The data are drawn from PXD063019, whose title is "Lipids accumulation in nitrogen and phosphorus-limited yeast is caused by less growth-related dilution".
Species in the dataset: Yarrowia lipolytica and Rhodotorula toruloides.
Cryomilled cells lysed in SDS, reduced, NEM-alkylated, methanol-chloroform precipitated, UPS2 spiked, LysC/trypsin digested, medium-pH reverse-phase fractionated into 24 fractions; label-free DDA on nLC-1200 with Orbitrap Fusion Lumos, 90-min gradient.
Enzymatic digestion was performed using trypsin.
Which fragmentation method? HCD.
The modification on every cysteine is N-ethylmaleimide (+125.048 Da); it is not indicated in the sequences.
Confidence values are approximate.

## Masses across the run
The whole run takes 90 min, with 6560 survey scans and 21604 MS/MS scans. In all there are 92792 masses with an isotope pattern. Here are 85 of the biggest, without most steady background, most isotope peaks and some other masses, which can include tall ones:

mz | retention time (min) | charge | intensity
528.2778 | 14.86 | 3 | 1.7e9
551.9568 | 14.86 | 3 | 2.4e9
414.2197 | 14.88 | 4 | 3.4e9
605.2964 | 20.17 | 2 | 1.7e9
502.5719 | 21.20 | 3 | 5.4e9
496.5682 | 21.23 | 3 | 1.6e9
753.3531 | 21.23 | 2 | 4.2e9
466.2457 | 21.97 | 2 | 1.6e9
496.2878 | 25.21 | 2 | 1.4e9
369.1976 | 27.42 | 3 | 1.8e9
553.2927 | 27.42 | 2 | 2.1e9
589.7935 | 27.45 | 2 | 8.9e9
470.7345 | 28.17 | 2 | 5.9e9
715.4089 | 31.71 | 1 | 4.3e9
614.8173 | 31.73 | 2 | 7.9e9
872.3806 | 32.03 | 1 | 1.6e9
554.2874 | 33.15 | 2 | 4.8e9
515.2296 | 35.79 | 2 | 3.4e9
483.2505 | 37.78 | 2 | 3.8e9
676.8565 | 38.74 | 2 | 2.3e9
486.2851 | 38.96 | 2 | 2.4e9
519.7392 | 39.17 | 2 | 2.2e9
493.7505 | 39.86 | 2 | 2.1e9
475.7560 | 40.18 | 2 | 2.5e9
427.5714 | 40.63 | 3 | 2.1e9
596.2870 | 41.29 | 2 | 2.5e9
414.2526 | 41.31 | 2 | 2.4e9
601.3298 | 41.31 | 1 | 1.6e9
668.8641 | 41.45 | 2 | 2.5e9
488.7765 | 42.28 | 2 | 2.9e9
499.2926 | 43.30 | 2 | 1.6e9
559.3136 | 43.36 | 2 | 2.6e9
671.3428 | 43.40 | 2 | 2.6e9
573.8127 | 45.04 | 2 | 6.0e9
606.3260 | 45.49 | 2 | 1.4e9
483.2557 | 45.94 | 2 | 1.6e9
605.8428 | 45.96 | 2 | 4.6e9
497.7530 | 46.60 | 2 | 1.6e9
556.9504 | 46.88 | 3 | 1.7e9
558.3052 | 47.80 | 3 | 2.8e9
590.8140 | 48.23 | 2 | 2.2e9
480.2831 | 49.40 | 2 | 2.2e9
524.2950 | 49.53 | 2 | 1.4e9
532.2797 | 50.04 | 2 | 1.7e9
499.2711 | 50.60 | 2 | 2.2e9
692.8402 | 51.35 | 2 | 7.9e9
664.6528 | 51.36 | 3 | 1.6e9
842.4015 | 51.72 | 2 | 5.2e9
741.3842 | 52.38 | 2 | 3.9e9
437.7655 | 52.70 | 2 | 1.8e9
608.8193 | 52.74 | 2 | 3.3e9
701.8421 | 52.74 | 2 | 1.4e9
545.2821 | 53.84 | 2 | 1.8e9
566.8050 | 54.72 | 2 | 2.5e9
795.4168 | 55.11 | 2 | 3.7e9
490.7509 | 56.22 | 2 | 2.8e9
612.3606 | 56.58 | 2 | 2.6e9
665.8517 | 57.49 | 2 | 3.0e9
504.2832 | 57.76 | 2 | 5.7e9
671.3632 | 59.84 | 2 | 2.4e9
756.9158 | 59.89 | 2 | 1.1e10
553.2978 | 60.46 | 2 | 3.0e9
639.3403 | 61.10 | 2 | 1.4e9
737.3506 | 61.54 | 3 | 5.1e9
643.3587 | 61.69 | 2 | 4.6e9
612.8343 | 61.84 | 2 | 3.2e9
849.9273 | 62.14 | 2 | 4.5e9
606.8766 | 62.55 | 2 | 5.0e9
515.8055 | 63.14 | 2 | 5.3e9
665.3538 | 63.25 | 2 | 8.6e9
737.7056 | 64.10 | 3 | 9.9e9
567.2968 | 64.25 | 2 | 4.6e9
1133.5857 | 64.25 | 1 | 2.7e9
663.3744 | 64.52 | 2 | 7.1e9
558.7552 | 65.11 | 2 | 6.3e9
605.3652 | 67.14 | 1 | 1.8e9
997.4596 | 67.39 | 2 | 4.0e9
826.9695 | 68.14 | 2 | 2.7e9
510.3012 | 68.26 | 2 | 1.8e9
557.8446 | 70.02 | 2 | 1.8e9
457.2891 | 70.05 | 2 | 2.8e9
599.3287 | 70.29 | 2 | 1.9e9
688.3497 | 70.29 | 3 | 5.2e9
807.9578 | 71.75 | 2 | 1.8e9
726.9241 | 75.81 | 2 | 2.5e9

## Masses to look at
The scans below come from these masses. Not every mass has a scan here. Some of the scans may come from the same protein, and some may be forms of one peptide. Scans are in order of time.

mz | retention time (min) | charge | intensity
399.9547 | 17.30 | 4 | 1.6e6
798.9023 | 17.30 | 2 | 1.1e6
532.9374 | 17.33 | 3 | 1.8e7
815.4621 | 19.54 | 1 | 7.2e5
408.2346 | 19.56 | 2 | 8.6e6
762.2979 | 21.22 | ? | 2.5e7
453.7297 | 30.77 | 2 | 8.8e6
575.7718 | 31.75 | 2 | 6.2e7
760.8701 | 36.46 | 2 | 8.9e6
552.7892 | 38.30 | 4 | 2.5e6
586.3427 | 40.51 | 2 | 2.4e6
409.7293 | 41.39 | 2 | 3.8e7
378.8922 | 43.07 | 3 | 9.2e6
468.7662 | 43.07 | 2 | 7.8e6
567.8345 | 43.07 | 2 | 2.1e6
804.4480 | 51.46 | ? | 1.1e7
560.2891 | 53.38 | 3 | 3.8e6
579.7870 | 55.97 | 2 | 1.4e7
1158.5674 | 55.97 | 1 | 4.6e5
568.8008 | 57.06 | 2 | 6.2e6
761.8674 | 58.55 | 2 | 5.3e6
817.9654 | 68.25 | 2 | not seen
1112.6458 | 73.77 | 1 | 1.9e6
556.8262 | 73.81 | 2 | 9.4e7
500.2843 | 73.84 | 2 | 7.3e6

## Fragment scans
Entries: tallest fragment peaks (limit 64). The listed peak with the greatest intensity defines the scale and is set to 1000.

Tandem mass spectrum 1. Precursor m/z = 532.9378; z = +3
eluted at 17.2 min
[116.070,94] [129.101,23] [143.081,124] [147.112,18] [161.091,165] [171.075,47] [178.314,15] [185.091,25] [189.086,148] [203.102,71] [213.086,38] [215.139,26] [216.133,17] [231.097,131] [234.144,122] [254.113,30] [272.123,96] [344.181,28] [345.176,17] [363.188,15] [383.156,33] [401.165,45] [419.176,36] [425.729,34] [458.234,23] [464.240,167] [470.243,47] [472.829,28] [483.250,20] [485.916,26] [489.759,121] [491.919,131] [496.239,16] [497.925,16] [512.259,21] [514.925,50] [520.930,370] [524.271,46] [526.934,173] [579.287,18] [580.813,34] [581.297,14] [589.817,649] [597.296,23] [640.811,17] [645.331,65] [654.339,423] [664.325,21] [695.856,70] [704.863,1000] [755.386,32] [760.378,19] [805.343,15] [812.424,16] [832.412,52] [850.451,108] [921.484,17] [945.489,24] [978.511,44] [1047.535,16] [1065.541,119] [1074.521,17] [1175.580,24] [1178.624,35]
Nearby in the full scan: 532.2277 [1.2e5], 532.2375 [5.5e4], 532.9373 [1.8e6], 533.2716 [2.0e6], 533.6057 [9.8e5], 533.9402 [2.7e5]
Possible sequences: {"STTEISGAPRPHESK": "very strong"}
Annotation: y1 at 147.11, y2 at 234.14, y3 at 363.19, y5 at 597.30, y7 at 850.45, y7^2+ at 425.73, y8 at 921.48, y9 at 978.51, y9^2+ at 489.76, y10 at 1065.54, y11 at 1178.62, y11^2+ at 589.82, y12^2+ at 654.34, y13^2+ at 704.86, y13^3+ at 470.24, y14^2+ at 755.39, b2 at 189.09, b4 at 419.18, y1-H2O at 129.10, y2-H2O at 216.13, y3-H2O at 345.18, y5-H2O at 579.29, y10-H2O at 1047.54, y10-H2O^2+ at 524.27, y11-H2O^2+ at 580.81, y11-NH3^2+ at 581.30, y12-H2O^2+ at 645.33, y13-H2O^2+ at 695.86, b2-H2O at 171.08, b3-H2O at 272.12, b4-H2O at 401.17, a2 at 161.09, precursor-H2O^3+ at 526.93, internal-TT-H2O at 185.09, internal-TT at 203.10, internal-TE-H2O at 213.09, internal-TE at 231.10, internal-TEI at 344.18

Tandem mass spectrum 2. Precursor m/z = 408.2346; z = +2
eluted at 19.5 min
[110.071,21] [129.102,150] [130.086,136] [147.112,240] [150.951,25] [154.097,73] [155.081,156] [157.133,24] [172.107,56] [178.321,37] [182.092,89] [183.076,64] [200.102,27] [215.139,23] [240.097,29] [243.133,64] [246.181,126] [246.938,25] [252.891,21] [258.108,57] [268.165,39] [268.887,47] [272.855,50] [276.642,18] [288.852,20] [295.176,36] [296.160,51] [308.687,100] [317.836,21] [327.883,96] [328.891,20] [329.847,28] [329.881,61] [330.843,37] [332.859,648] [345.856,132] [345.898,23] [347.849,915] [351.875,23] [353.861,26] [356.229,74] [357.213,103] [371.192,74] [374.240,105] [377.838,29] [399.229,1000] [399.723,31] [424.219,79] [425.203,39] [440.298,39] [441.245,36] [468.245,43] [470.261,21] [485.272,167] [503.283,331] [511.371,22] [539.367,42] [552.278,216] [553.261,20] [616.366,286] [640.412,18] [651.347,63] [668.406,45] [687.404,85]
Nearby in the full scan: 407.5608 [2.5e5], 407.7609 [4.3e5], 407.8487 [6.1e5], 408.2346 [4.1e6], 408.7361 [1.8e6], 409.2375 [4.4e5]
Possible sequences: {"QALEQVK": "strong"}
Annotation: y1 at 147.11, y2 at 246.18, y3 at 374.24, y4 at 503.28, y5 at 616.37, y5^2+ at 308.69, y6 at 687.40, b2 at 200.10, y1-H2O at 129.10, y1-NH3 at 130.09, y3-H2O at 356.23, y3-NH3 at 357.21, y4-H2O at 485.27, b2-H2O at 182.09, b2-NH3 at 183.08, b3-H2O at 295.18, b3-NH3 at 296.16, b4-H2O at 424.22, b4-NH3 at 425.20, b5-H2O at 552.28, b5-NH3 at 553.26, b6-H2O at 651.35, a2 at 172.11, precursor-H2O^2+ at 399.23, precursor-NH3^2+ at 399.72, internal-LE-CO at 215.14, internal-EQ-H2O at 240.10, internal-LE at 243.13, internal-EQ at 258.11, internal-LEQ at 371.19, internal-LEQV at 470.26

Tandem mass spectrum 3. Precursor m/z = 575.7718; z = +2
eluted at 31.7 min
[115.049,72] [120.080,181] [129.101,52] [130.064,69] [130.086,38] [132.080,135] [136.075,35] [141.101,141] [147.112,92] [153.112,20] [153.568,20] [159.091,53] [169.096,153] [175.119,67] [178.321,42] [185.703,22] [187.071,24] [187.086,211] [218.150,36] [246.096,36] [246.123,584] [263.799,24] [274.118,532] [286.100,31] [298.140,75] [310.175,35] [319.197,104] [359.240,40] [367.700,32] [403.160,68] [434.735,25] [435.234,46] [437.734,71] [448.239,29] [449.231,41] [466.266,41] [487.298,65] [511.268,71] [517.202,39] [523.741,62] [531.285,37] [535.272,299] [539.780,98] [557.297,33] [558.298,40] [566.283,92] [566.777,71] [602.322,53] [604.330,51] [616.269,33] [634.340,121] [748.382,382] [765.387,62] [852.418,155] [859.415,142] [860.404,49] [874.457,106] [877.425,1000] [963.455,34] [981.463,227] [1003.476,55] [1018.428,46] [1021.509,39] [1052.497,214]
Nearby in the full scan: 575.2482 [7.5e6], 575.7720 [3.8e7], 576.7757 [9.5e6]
Possible sequences: {"SWENVSETAK": "very strong"}
Annotation: y1 at 147.11, y2 at 218.15, y3 at 319.20, y4 at 448.24, y5 at 535.27, y6 at 634.34, y7 at 748.38, y8 at 877.43, b2 at 274.12, b3 at 403.16, b4 at 517.20, b5 at 616.27, y1-H2O at 129.10, y1-NH3 at 130.09, y8-H2O at 859.42, y8-NH3 at 860.40, y9-NH3^2+ at 523.74, a2 at 246.12, immonium W at 159.09

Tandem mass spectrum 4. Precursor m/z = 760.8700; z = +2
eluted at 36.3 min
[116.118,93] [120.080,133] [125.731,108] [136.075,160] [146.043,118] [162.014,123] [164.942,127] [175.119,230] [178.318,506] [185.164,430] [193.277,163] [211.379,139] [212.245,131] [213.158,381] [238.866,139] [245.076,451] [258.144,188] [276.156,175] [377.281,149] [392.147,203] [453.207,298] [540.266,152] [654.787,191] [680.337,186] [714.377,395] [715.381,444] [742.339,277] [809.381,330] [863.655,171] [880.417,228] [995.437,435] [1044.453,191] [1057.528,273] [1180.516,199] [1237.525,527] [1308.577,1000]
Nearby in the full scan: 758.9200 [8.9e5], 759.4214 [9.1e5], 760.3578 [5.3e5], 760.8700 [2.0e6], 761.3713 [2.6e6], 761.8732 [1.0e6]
Possible sequences: {"LVAGGQDAEQVYDR": "very strong"}
Annotation: y1 at 175.12, y3 at 453.21, y5 at 680.34, y6 at 809.38, y7 at 880.42, y8 at 995.44, y10 at 1180.52, y11 at 1237.53, y12 at 1308.58, y12^2+ at 654.79, b2 at 213.16, a2 at 185.16, immonium Y at 136.08

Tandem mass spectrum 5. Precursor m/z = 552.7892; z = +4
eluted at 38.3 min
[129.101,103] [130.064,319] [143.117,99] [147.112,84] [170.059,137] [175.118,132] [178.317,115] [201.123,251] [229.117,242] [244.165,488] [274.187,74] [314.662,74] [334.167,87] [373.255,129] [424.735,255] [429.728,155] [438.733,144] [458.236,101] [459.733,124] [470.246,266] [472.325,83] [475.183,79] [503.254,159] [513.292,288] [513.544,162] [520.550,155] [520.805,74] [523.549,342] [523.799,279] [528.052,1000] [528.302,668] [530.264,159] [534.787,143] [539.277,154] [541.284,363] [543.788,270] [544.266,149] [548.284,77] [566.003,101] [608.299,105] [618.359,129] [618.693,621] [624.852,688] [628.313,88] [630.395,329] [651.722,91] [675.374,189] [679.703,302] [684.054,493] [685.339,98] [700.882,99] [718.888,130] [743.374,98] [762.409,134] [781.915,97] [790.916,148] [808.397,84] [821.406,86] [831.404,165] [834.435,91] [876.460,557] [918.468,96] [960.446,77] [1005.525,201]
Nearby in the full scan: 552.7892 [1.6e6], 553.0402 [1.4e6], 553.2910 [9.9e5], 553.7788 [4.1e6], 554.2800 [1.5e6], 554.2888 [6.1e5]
Possible sequences: {"GRGAGAASGSSTPSGHSVEVLVPK": "strong"}
Annotation: y1 at 147.11, y2 at 244.17, y12^2+ at 624.85, y13^2+ at 675.37, y14^2+ at 718.89, y15^2+ at 762.41, y16^2+ at 790.92, y17^2+ at 834.44, b6 at 470.25, b7 at 541.28, b8 at 628.31, b8^2+ at 314.66, b9 at 685.34, b12 at 960.45, y1-H2O at 129.10, y10-H2O^2+ at 523.80, y16-H2O^2+ at 781.92, b9-H2O^2+ at 334.17, a7 at 513.29, precursor-H2O^4+ at 548.28

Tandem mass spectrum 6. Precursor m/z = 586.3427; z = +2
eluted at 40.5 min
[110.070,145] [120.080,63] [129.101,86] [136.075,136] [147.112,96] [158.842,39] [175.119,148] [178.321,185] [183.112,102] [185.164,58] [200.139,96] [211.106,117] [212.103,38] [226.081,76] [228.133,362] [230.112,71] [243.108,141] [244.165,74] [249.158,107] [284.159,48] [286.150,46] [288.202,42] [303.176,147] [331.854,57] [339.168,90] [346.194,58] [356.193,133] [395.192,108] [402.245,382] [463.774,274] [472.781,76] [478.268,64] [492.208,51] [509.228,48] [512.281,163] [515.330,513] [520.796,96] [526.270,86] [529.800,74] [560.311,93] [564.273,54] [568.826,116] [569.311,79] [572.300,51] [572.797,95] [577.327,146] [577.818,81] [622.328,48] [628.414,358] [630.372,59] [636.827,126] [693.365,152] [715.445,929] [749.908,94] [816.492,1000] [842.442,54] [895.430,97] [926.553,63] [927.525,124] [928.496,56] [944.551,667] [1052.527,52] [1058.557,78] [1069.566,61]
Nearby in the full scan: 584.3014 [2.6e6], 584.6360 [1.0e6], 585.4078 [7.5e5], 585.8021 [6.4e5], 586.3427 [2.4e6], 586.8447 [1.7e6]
Possible sequences: {"LNQTSIIVQR": "very strong"}
Annotation: y1 at 175.12, y2 at 303.18, y3 at 402.25, y4 at 515.33, y5 at 628.41, y6 at 715.45, y7 at 816.49, y8 at 944.55, y8^2+ at 472.78, y9^2+ at 529.80, b2 at 228.13, b3 at 356.19, y2-NH3 at 286.15, y8-NH3 at 927.53, y8-H2O^2+ at 463.77, y9-H2O^2+ at 520.80, b2-NH3 at 211.11, b3-NH3 at 339.17, a2 at 200.14, internal-QT-H2O at 212.10, internal-QT at 230.11, internal-NQ at 243.11

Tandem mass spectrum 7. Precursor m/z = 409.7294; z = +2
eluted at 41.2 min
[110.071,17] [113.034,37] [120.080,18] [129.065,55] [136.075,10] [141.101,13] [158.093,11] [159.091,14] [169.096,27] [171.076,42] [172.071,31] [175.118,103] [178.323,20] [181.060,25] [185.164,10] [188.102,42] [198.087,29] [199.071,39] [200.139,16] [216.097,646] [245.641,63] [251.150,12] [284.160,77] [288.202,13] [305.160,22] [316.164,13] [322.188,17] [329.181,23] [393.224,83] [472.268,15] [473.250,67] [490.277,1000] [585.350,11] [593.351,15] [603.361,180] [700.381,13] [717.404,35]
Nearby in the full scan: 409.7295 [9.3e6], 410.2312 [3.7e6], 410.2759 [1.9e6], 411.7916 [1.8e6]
Possible sequences: {"TNIPAFR": "very strong"}
Annotation: y1 at 175.12, y2 at 322.19, y3 at 393.22, y4 at 490.28, y4^2+ at 245.64, y5 at 603.36, y6 at 717.40, b2 at 216.10, b3 at 329.18, y1-NH3 at 158.09, y2-NH3 at 305.16, y4-H2O at 472.27, y4-NH3 at 473.25, y6-NH3 at 700.38, b2-H2O at 198.09, b2-NH3 at 199.07, a2 at 188.10, internal-PA-CO at 141.10, internal-PA at 169.10, internal-PAF at 316.16, immonium F at 120.08

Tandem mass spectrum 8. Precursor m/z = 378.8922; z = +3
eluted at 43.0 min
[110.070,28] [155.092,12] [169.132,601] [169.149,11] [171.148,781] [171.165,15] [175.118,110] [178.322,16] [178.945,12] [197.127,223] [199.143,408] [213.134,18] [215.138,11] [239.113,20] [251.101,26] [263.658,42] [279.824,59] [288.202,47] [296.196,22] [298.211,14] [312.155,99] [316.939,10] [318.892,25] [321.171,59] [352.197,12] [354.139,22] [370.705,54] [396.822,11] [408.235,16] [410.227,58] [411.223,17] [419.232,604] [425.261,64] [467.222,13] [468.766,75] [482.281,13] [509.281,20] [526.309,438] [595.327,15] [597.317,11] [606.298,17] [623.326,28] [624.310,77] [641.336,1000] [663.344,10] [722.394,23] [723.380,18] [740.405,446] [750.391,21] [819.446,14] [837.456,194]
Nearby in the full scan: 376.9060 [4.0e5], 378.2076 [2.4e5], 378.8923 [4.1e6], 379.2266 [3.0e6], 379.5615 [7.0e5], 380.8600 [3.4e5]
Possible sequences: {"VVVPVDTHIR": "very strong"}
Annotation: y1 at 175.12, y2 at 288.20, y3 at 425.26, y3^2+ at 213.13, y4 at 526.31, y4^2+ at 263.66, y5 at 641.34, y5^2+ at 321.17, y6 at 740.41, y6^2+ at 370.71, y7 at 837.46, y7^2+ at 419.23, y7^3+ at 279.82, y8^2+ at 468.77, b2 at 199.14, b3 at 298.21, y3-NH3 at 408.24, y4-NH3 at 509.28, y5-H2O at 623.33, y5-NH3 at 624.31, y6-H2O at 722.39, y6-NH3 at 723.38, y7-H2O at 819.45, y7-H2O^2+ at 410.23, a2 at 171.15, internal-VP-CO at 169.13, internal-VP at 197.13, internal-TH at 239.11, internal-VVP at 296.20, internal-PVD at 312.16, internal-THI at 352.20, internal-DTH at 354.14, internal-VPVD at 411.22, internal-DTHI at 467.22, internal-PVDTHI at 663.34, immonium H at 110.07

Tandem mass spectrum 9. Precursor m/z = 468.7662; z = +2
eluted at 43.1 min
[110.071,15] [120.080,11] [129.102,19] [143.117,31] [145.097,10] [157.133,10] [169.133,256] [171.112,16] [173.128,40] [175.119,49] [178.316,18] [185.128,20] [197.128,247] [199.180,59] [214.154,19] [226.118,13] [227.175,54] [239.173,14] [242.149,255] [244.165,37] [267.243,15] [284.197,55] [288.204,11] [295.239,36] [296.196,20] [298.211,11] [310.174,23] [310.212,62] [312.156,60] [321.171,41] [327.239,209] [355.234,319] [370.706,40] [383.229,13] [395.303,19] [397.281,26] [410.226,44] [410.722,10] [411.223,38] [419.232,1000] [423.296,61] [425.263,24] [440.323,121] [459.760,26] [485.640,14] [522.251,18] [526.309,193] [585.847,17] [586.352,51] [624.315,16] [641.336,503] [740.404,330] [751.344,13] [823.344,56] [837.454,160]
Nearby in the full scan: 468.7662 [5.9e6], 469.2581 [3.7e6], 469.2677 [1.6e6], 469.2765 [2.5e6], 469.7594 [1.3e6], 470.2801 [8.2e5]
Relative to scan 8, the neutral mass is about 198.14 Da lighter. The two peak together, so the shorter may have broken off the longer in the ion source. Recurring here: that scan's y3, y4, y5, y5^2+, y6, y6^2+, y7 and y7^2+.
Possible sequences: {"VPVDTHIR": "very strong"}
Annotation: y1 at 175.12, y2 at 288.20, y3 at 425.26, y4 at 526.31, y5 at 641.34, y5^2+ at 321.17, y6 at 740.40, y6^2+ at 370.71, y7 at 837.45, y7^2+ at 419.23, b2 at 197.13, b3 at 296.20, b4 at 411.22, y5-NH3 at 624.32, y7-H2O^2+ at 410.23, y7-NH3^2+ at 410.72, a2 at 169.13, a4 at 383.23, precursor-H2O^2+ at 459.76, internal-PVD at 312.16, immonium H at 110.07

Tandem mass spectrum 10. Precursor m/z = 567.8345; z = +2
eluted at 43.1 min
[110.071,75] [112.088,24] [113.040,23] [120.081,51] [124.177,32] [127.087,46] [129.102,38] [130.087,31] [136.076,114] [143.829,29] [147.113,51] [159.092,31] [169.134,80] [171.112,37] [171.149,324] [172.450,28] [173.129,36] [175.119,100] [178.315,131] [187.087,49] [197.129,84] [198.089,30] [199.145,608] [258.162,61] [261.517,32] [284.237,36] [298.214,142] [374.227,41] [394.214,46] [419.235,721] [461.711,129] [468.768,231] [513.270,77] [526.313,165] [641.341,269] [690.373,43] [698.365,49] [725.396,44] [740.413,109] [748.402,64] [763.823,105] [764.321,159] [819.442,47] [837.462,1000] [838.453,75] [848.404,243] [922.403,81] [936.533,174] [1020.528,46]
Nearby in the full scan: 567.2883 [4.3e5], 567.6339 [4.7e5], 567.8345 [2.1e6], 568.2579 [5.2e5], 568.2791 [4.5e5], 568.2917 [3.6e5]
The same neutral mass as scan 8, in a different charge state and at about the same time. The peaks in common include that scan's b3, y1, y4, y5, y6, y7, y7^2+ and y8^2+.
Possible sequences: {"VVVPVDTHIR": "very strong"}
Annotation: y1 at 175.12, y4 at 526.31, y5 at 641.34, y6 at 740.41, y7 at 837.46, y7^2+ at 419.24, y8 at 936.53, y8^2+ at 468.77, b2 at 199.15, b3 at 298.21, a2 at 171.15, internal-VP-CO at 169.13, internal-VP at 197.13, immonium H at 110.07, immonium R-NH3 at 112.09

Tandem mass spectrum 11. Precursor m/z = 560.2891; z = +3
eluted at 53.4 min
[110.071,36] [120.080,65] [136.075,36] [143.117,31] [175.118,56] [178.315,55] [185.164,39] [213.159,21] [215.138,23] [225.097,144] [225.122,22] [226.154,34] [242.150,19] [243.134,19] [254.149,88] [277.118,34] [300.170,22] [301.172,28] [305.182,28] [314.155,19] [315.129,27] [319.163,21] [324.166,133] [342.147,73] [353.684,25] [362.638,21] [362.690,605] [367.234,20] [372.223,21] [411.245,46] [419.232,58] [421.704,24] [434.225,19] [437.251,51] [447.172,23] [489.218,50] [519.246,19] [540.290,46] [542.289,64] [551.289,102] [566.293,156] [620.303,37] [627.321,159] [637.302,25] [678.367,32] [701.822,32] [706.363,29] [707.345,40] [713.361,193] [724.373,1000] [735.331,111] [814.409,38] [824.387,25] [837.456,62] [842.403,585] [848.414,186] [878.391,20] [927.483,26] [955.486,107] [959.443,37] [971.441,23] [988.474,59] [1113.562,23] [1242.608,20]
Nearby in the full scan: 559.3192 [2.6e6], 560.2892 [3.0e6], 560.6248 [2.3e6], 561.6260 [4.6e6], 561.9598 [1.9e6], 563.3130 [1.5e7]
Possible sequences: {"SHVIEFEIPSEHVR": "very strong"}
Annotation: y1 at 175.12, y3 at 411.25, y4 at 540.29, y5 at 627.32, y6 at 724.37, y6^2+ at 362.69, y7 at 837.46, y7^2+ at 419.23, y9 at 1113.56, y10 at 1242.61, b2 at 225.10, b3 at 324.17, b4 at 437.25, b5 at 566.29, b6 at 713.36, b7 at 842.40, b7^2+ at 421.70, b8 at 955.49, y6-H2O at 706.36, y6-NH3 at 707.35, y6-H2O^2+ at 353.68, b7-H2O at 824.39, a7 at 814.41, internal-VI-CO at 185.16, internal-VI at 213.16, internal-IE-CO at 215.14, internal-IE-H2O at 225.12, internal-IE at 243.13, internal-EF at 277.12, internal-IEFE at 519.25, immonium H at 110.07, immonium F at 120.08

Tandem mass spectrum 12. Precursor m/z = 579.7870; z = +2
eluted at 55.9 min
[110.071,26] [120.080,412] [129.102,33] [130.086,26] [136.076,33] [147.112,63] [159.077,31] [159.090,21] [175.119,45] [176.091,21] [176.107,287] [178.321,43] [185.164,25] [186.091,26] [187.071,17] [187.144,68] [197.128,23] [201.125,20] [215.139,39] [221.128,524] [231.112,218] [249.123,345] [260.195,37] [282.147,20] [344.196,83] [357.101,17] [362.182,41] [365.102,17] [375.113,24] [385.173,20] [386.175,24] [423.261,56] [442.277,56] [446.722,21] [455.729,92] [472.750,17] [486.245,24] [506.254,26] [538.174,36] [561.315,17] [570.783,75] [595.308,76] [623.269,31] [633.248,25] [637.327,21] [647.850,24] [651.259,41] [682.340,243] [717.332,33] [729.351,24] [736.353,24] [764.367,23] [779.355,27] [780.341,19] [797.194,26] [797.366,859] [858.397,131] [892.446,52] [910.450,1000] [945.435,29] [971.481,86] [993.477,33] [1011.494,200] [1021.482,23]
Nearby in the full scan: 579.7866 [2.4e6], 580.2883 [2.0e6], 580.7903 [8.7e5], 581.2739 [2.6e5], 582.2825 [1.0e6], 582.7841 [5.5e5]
Possible sequences: {"FTLDSGDYIK": "very strong"}
Annotation: y1 at 147.11, y2 at 260.20, y3 at 423.26, y5 at 595.31, y6 at 682.34, y7 at 797.37, y8 at 910.45, y8^2+ at 455.73, y9 at 1011.49, y9^2+ at 506.25, b2 at 249.12, y1-H2O at 129.10, y1-NH3 at 130.09, y7-H2O at 779.36, y7-NH3 at 780.34, y8-H2O at 892.45, y8-H2O^2+ at 446.72, b2-H2O at 231.11, b3-H2O at 344.20, a2 at 221.13, precursor-H2O^2+ at 570.78, internal-TL-CO at 187.14, internal-TL-H2O at 197.13, internal-TL at 215.14, internal-DSGD at 375.11, immonium F at 120.08, immonium Y at 136.08

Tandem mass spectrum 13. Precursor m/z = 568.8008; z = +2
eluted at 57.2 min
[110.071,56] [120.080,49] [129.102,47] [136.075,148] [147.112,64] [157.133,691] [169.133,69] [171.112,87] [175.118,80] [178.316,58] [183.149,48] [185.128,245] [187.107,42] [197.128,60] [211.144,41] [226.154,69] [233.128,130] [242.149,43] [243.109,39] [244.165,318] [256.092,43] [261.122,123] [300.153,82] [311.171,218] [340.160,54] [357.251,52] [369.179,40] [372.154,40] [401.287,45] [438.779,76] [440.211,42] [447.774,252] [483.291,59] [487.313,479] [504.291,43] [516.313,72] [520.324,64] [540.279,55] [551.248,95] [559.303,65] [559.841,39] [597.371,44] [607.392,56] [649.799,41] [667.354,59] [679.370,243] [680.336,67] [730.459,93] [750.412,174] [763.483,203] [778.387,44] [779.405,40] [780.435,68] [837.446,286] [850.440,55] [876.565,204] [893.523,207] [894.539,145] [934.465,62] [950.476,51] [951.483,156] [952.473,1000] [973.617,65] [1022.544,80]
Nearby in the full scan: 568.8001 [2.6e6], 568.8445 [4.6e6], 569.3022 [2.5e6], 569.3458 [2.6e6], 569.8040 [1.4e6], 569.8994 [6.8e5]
Possible sequences: {"AIDSAYDIIR": "very strong"}
Annotation: y1 at 175.12, y3 at 401.29, y4 at 516.31, y5 at 679.37, y6 at 750.41, y7 at 837.45, y8 at 952.47, b2 at 185.13, b3 at 300.15, y8-H2O at 934.47, b4-H2O at 369.18, b5-H2O at 440.21, a2 at 157.13, immonium Y at 136.08

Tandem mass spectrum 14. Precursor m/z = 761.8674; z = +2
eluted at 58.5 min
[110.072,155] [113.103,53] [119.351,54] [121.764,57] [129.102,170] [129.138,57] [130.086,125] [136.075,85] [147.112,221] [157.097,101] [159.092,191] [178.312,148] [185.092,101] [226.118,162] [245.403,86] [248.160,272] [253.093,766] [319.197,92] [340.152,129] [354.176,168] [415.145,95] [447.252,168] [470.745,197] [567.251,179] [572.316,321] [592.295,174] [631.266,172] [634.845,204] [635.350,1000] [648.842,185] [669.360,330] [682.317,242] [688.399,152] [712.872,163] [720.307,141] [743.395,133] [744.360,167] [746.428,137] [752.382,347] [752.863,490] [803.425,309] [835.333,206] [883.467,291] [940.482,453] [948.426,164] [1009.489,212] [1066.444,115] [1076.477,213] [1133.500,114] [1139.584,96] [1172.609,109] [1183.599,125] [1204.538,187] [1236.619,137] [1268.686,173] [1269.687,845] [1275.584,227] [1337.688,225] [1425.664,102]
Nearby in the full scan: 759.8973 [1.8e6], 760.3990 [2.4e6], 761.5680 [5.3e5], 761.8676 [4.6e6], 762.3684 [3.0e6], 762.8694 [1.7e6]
Possible sequences: {"[Gln->pyro-Glu]-QDIGWHDLQGAATK": "very strong"}
Annotation: y1 at 147.11, y2 at 248.16, y3 at 319.20, y5 at 447.25, y7 at 688.40, y8 at 803.43, y9 at 940.48, y9^2+ at 470.75, y11 at 1183.60, y11^2+ at 592.30, y12^2+ at 648.84, b3 at 340.15, b6 at 720.31, b7 at 835.33, b8 at 948.43, b9 at 1076.48, b10 at 1133.50, b10^2+ at 567.25, b11 at 1204.54, b12 at 1275.58, y1-H2O at 129.10, y1-NH3 at 130.09, precursor-H2O^2+ at 752.86, immonium H at 110.07, immonium W at 159.09

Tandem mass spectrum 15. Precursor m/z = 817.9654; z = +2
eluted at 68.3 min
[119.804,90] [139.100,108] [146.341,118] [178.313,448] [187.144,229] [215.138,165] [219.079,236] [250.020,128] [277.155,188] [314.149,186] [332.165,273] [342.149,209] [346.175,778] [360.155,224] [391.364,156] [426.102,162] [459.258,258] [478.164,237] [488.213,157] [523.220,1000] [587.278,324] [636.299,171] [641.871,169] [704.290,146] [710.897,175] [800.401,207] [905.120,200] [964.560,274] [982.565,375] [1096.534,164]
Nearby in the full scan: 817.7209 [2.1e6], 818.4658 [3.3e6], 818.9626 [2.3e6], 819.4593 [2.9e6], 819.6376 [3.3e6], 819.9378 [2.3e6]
Possible sequences: no peptide assigned

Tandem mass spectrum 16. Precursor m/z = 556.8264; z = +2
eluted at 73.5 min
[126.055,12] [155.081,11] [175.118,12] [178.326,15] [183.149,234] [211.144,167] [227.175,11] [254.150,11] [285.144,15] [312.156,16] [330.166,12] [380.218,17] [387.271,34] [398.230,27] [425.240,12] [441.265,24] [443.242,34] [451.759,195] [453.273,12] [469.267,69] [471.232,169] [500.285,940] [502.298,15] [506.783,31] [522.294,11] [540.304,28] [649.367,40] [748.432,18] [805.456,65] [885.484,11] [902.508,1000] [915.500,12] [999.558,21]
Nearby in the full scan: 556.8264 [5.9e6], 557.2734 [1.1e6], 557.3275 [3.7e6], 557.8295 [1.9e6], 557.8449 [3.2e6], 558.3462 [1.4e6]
Possible sequences: {"LPPGVFDIVR": "very strong"}
Annotation: y1 at 175.12, y3 at 387.27, y4 at 502.30, y5 at 649.37, y6 at 748.43, y7 at 805.46, y8 at 902.51, y8^2+ at 451.76, y9 at 999.56, y9^2+ at 500.29, b2 at 211.14, y8-NH3 at 885.48, y8-NH3^2+ at 443.24, a2 at 183.15, internal-PG at 155.08, internal-PGV at 254.15

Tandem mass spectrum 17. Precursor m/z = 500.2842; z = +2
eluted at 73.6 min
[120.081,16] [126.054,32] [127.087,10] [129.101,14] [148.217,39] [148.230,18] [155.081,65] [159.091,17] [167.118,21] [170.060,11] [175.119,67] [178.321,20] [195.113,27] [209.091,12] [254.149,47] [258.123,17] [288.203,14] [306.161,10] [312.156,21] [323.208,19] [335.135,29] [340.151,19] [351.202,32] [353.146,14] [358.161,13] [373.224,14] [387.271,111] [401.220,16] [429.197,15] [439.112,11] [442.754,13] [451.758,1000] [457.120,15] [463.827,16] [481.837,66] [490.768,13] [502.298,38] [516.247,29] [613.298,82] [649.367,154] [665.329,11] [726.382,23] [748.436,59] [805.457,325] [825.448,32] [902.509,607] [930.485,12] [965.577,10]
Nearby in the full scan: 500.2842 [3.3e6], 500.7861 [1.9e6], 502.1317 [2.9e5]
Relative to scan 16, the neutral mass is about 113.08 Da lighter. Recurring here: that scan's y1, y3, y4, y5, y6, y7, y8 and y8^2+.
Possible sequences: {"PPGVFDIVR": "very strong"}
Annotation: y1 at 175.12, y3 at 387.27, y4 at 502.30, y5 at 649.37, y6 at 748.44, y7 at 805.46, y8 at 902.51, y8^2+ at 451.76, b2 at 195.11, b4 at 351.20, b6 at 613.30, b7 at 726.38, b8 at 825.45, y8-H2O^2+ at 442.75, a2 at 167.12, a4 at 323.21, internal-PG-CO at 127.09, internal-PG at 155.08, internal-PGV at 254.15, internal-PGVF at 401.22, internal-PGVFD at 516.25, immonium F at 120.08

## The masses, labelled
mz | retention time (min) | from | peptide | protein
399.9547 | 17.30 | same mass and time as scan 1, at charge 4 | STTEISGAPRPHESK | BY PROTMAP: gi|472587257|gb|EMS24756.1| ABC transporter [Rhodosporidium toruloides NP11] gi|647401184|emb|CDR47255.1| RHTO0S14e01134g1_1 [Rhodosporidium toruloides] (A0A0K3CA36)
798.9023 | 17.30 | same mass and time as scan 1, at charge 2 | STTEISGAPRPHESK | BY PROTMAP: gi|472587257|gb|EMS24756.1| ABC transporter [Rhodosporidium toruloides NP11] gi|647401184|emb|CDR47255.1| RHTO0S14e01134g1_1 [Rhodosporidium toruloides] (A0A0K3CA36)
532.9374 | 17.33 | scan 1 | STTEISGAPRPHESK | BY PROTMAP: gi|472587257|gb|EMS24756.1| ABC transporter [Rhodosporidium toruloides NP11] gi|647401184|emb|CDR47255.1| RHTO0S14e01134g1_1 [Rhodosporidium toruloides] (A0A0K3CA36)
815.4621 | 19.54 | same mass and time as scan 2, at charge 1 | QALEQVK | K Homology domain-containing protein (A0A2T0ADL2)
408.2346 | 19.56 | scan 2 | QALEQVK | K Homology domain-containing protein (A0A2T0ADL2)
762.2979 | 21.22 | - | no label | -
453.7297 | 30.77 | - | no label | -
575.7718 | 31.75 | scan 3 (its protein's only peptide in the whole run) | SWENVSETAK | a variant or close relative of RHTO0S06e06018g1_1 (A0A061B421) (rests on one peptide)
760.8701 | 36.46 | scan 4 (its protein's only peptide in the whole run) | LVAGGQDAEQVYDR | Histone deacetylase domain-domain containing protein (A0A2T0AG33) (rests on one peptide)
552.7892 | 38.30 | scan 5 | GRGAGAASGSSTPSGHSVEVLVPK | K Homology domain-containing protein (A0A2T0ADL2)
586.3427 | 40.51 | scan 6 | LNQTSIIVQR | Cytochrome c oxidase subunit 2 (A0A0K3CCV0)
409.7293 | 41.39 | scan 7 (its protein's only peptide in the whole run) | TNIPAFR | Sorting nexin-3 (A0A0K3CCS2) (rests on one peptide)
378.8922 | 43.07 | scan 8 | VVVPVDTHIR | Cytochrome c oxidase subunit 2 (A0A0K3CCV0)
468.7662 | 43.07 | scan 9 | VPVDTHIR | Cytochrome c oxidase subunit 2 (A0A0K3CCV0)
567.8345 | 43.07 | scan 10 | VVVPVDTHIR | Cytochrome c oxidase subunit 2 (A0A0K3CCV0)
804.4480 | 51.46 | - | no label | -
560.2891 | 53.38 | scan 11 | SHVIEFEIPSEHVR | K Homology domain-containing protein (A0A2T0ADL2)
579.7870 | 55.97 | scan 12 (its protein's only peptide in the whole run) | FTLDSGDYIK | ADI1 (rests on one peptide)
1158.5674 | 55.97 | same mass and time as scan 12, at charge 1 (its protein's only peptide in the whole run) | FTLDSGDYIK | ADI1 (rests on one peptide)
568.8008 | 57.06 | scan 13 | AIDSAYDIIR | K Homology domain-containing protein (A0A2T0ADL2)
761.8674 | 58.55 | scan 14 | [Gln->pyro-Glu]-QDIGWHDLQGAATK | BY PROTMAP: gi|472587257|gb|EMS24756.1| ABC transporter [Rhodosporidium toruloides NP11] gi|647401184|emb|CDR47255.1| RHTO0S14e01134g1_1 [Rhodosporidium toruloides] (A0A0K3CA36)
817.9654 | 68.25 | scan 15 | no label | -
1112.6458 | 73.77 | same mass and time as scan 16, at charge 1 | LPPGVFDIVR | K Homology domain-containing protein (A0A2T0ADL2)
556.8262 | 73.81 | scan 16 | LPPGVFDIVR | K Homology domain-containing protein (A0A2T0ADL2)
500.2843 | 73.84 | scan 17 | PPGVFDIVR | K Homology domain-containing protein (A0A2T0ADL2)

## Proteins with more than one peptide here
- Scans 1 and 14: 2 peptides of BY PROTMAP: gi|472587257|gb|EMS24756.1| ABC transporter [Rhodosporidium toruloides NP11] gi|647401184|emb|CDR47255.1| RHTO0S14e01134g1_1 [Rhodosporidium toruloides] (FGENESH: predicted gene_2.547, A0A0K3CA36). These scans cover residues 224-252 of its 757 residues.
- Scans 2, 5, 11, 13, 16 and 17: 6 peptides of K Homology domain-containing protein (AAT19DRAFT_13109, A0A2T0ADL2). These scans cover residues 575-584, 640-646, 737-750, 1140-1163 and 1336-1345 of its 1363 residues.
- Scans 6, 8, 9 and 10: 3 peptides of Cytochrome c oxidase subunit 2 (FGENESH: predicted gene_4.2, A0A0K3CCV0). These scans cover residues 131-140 and 168-177 of its 188 residues.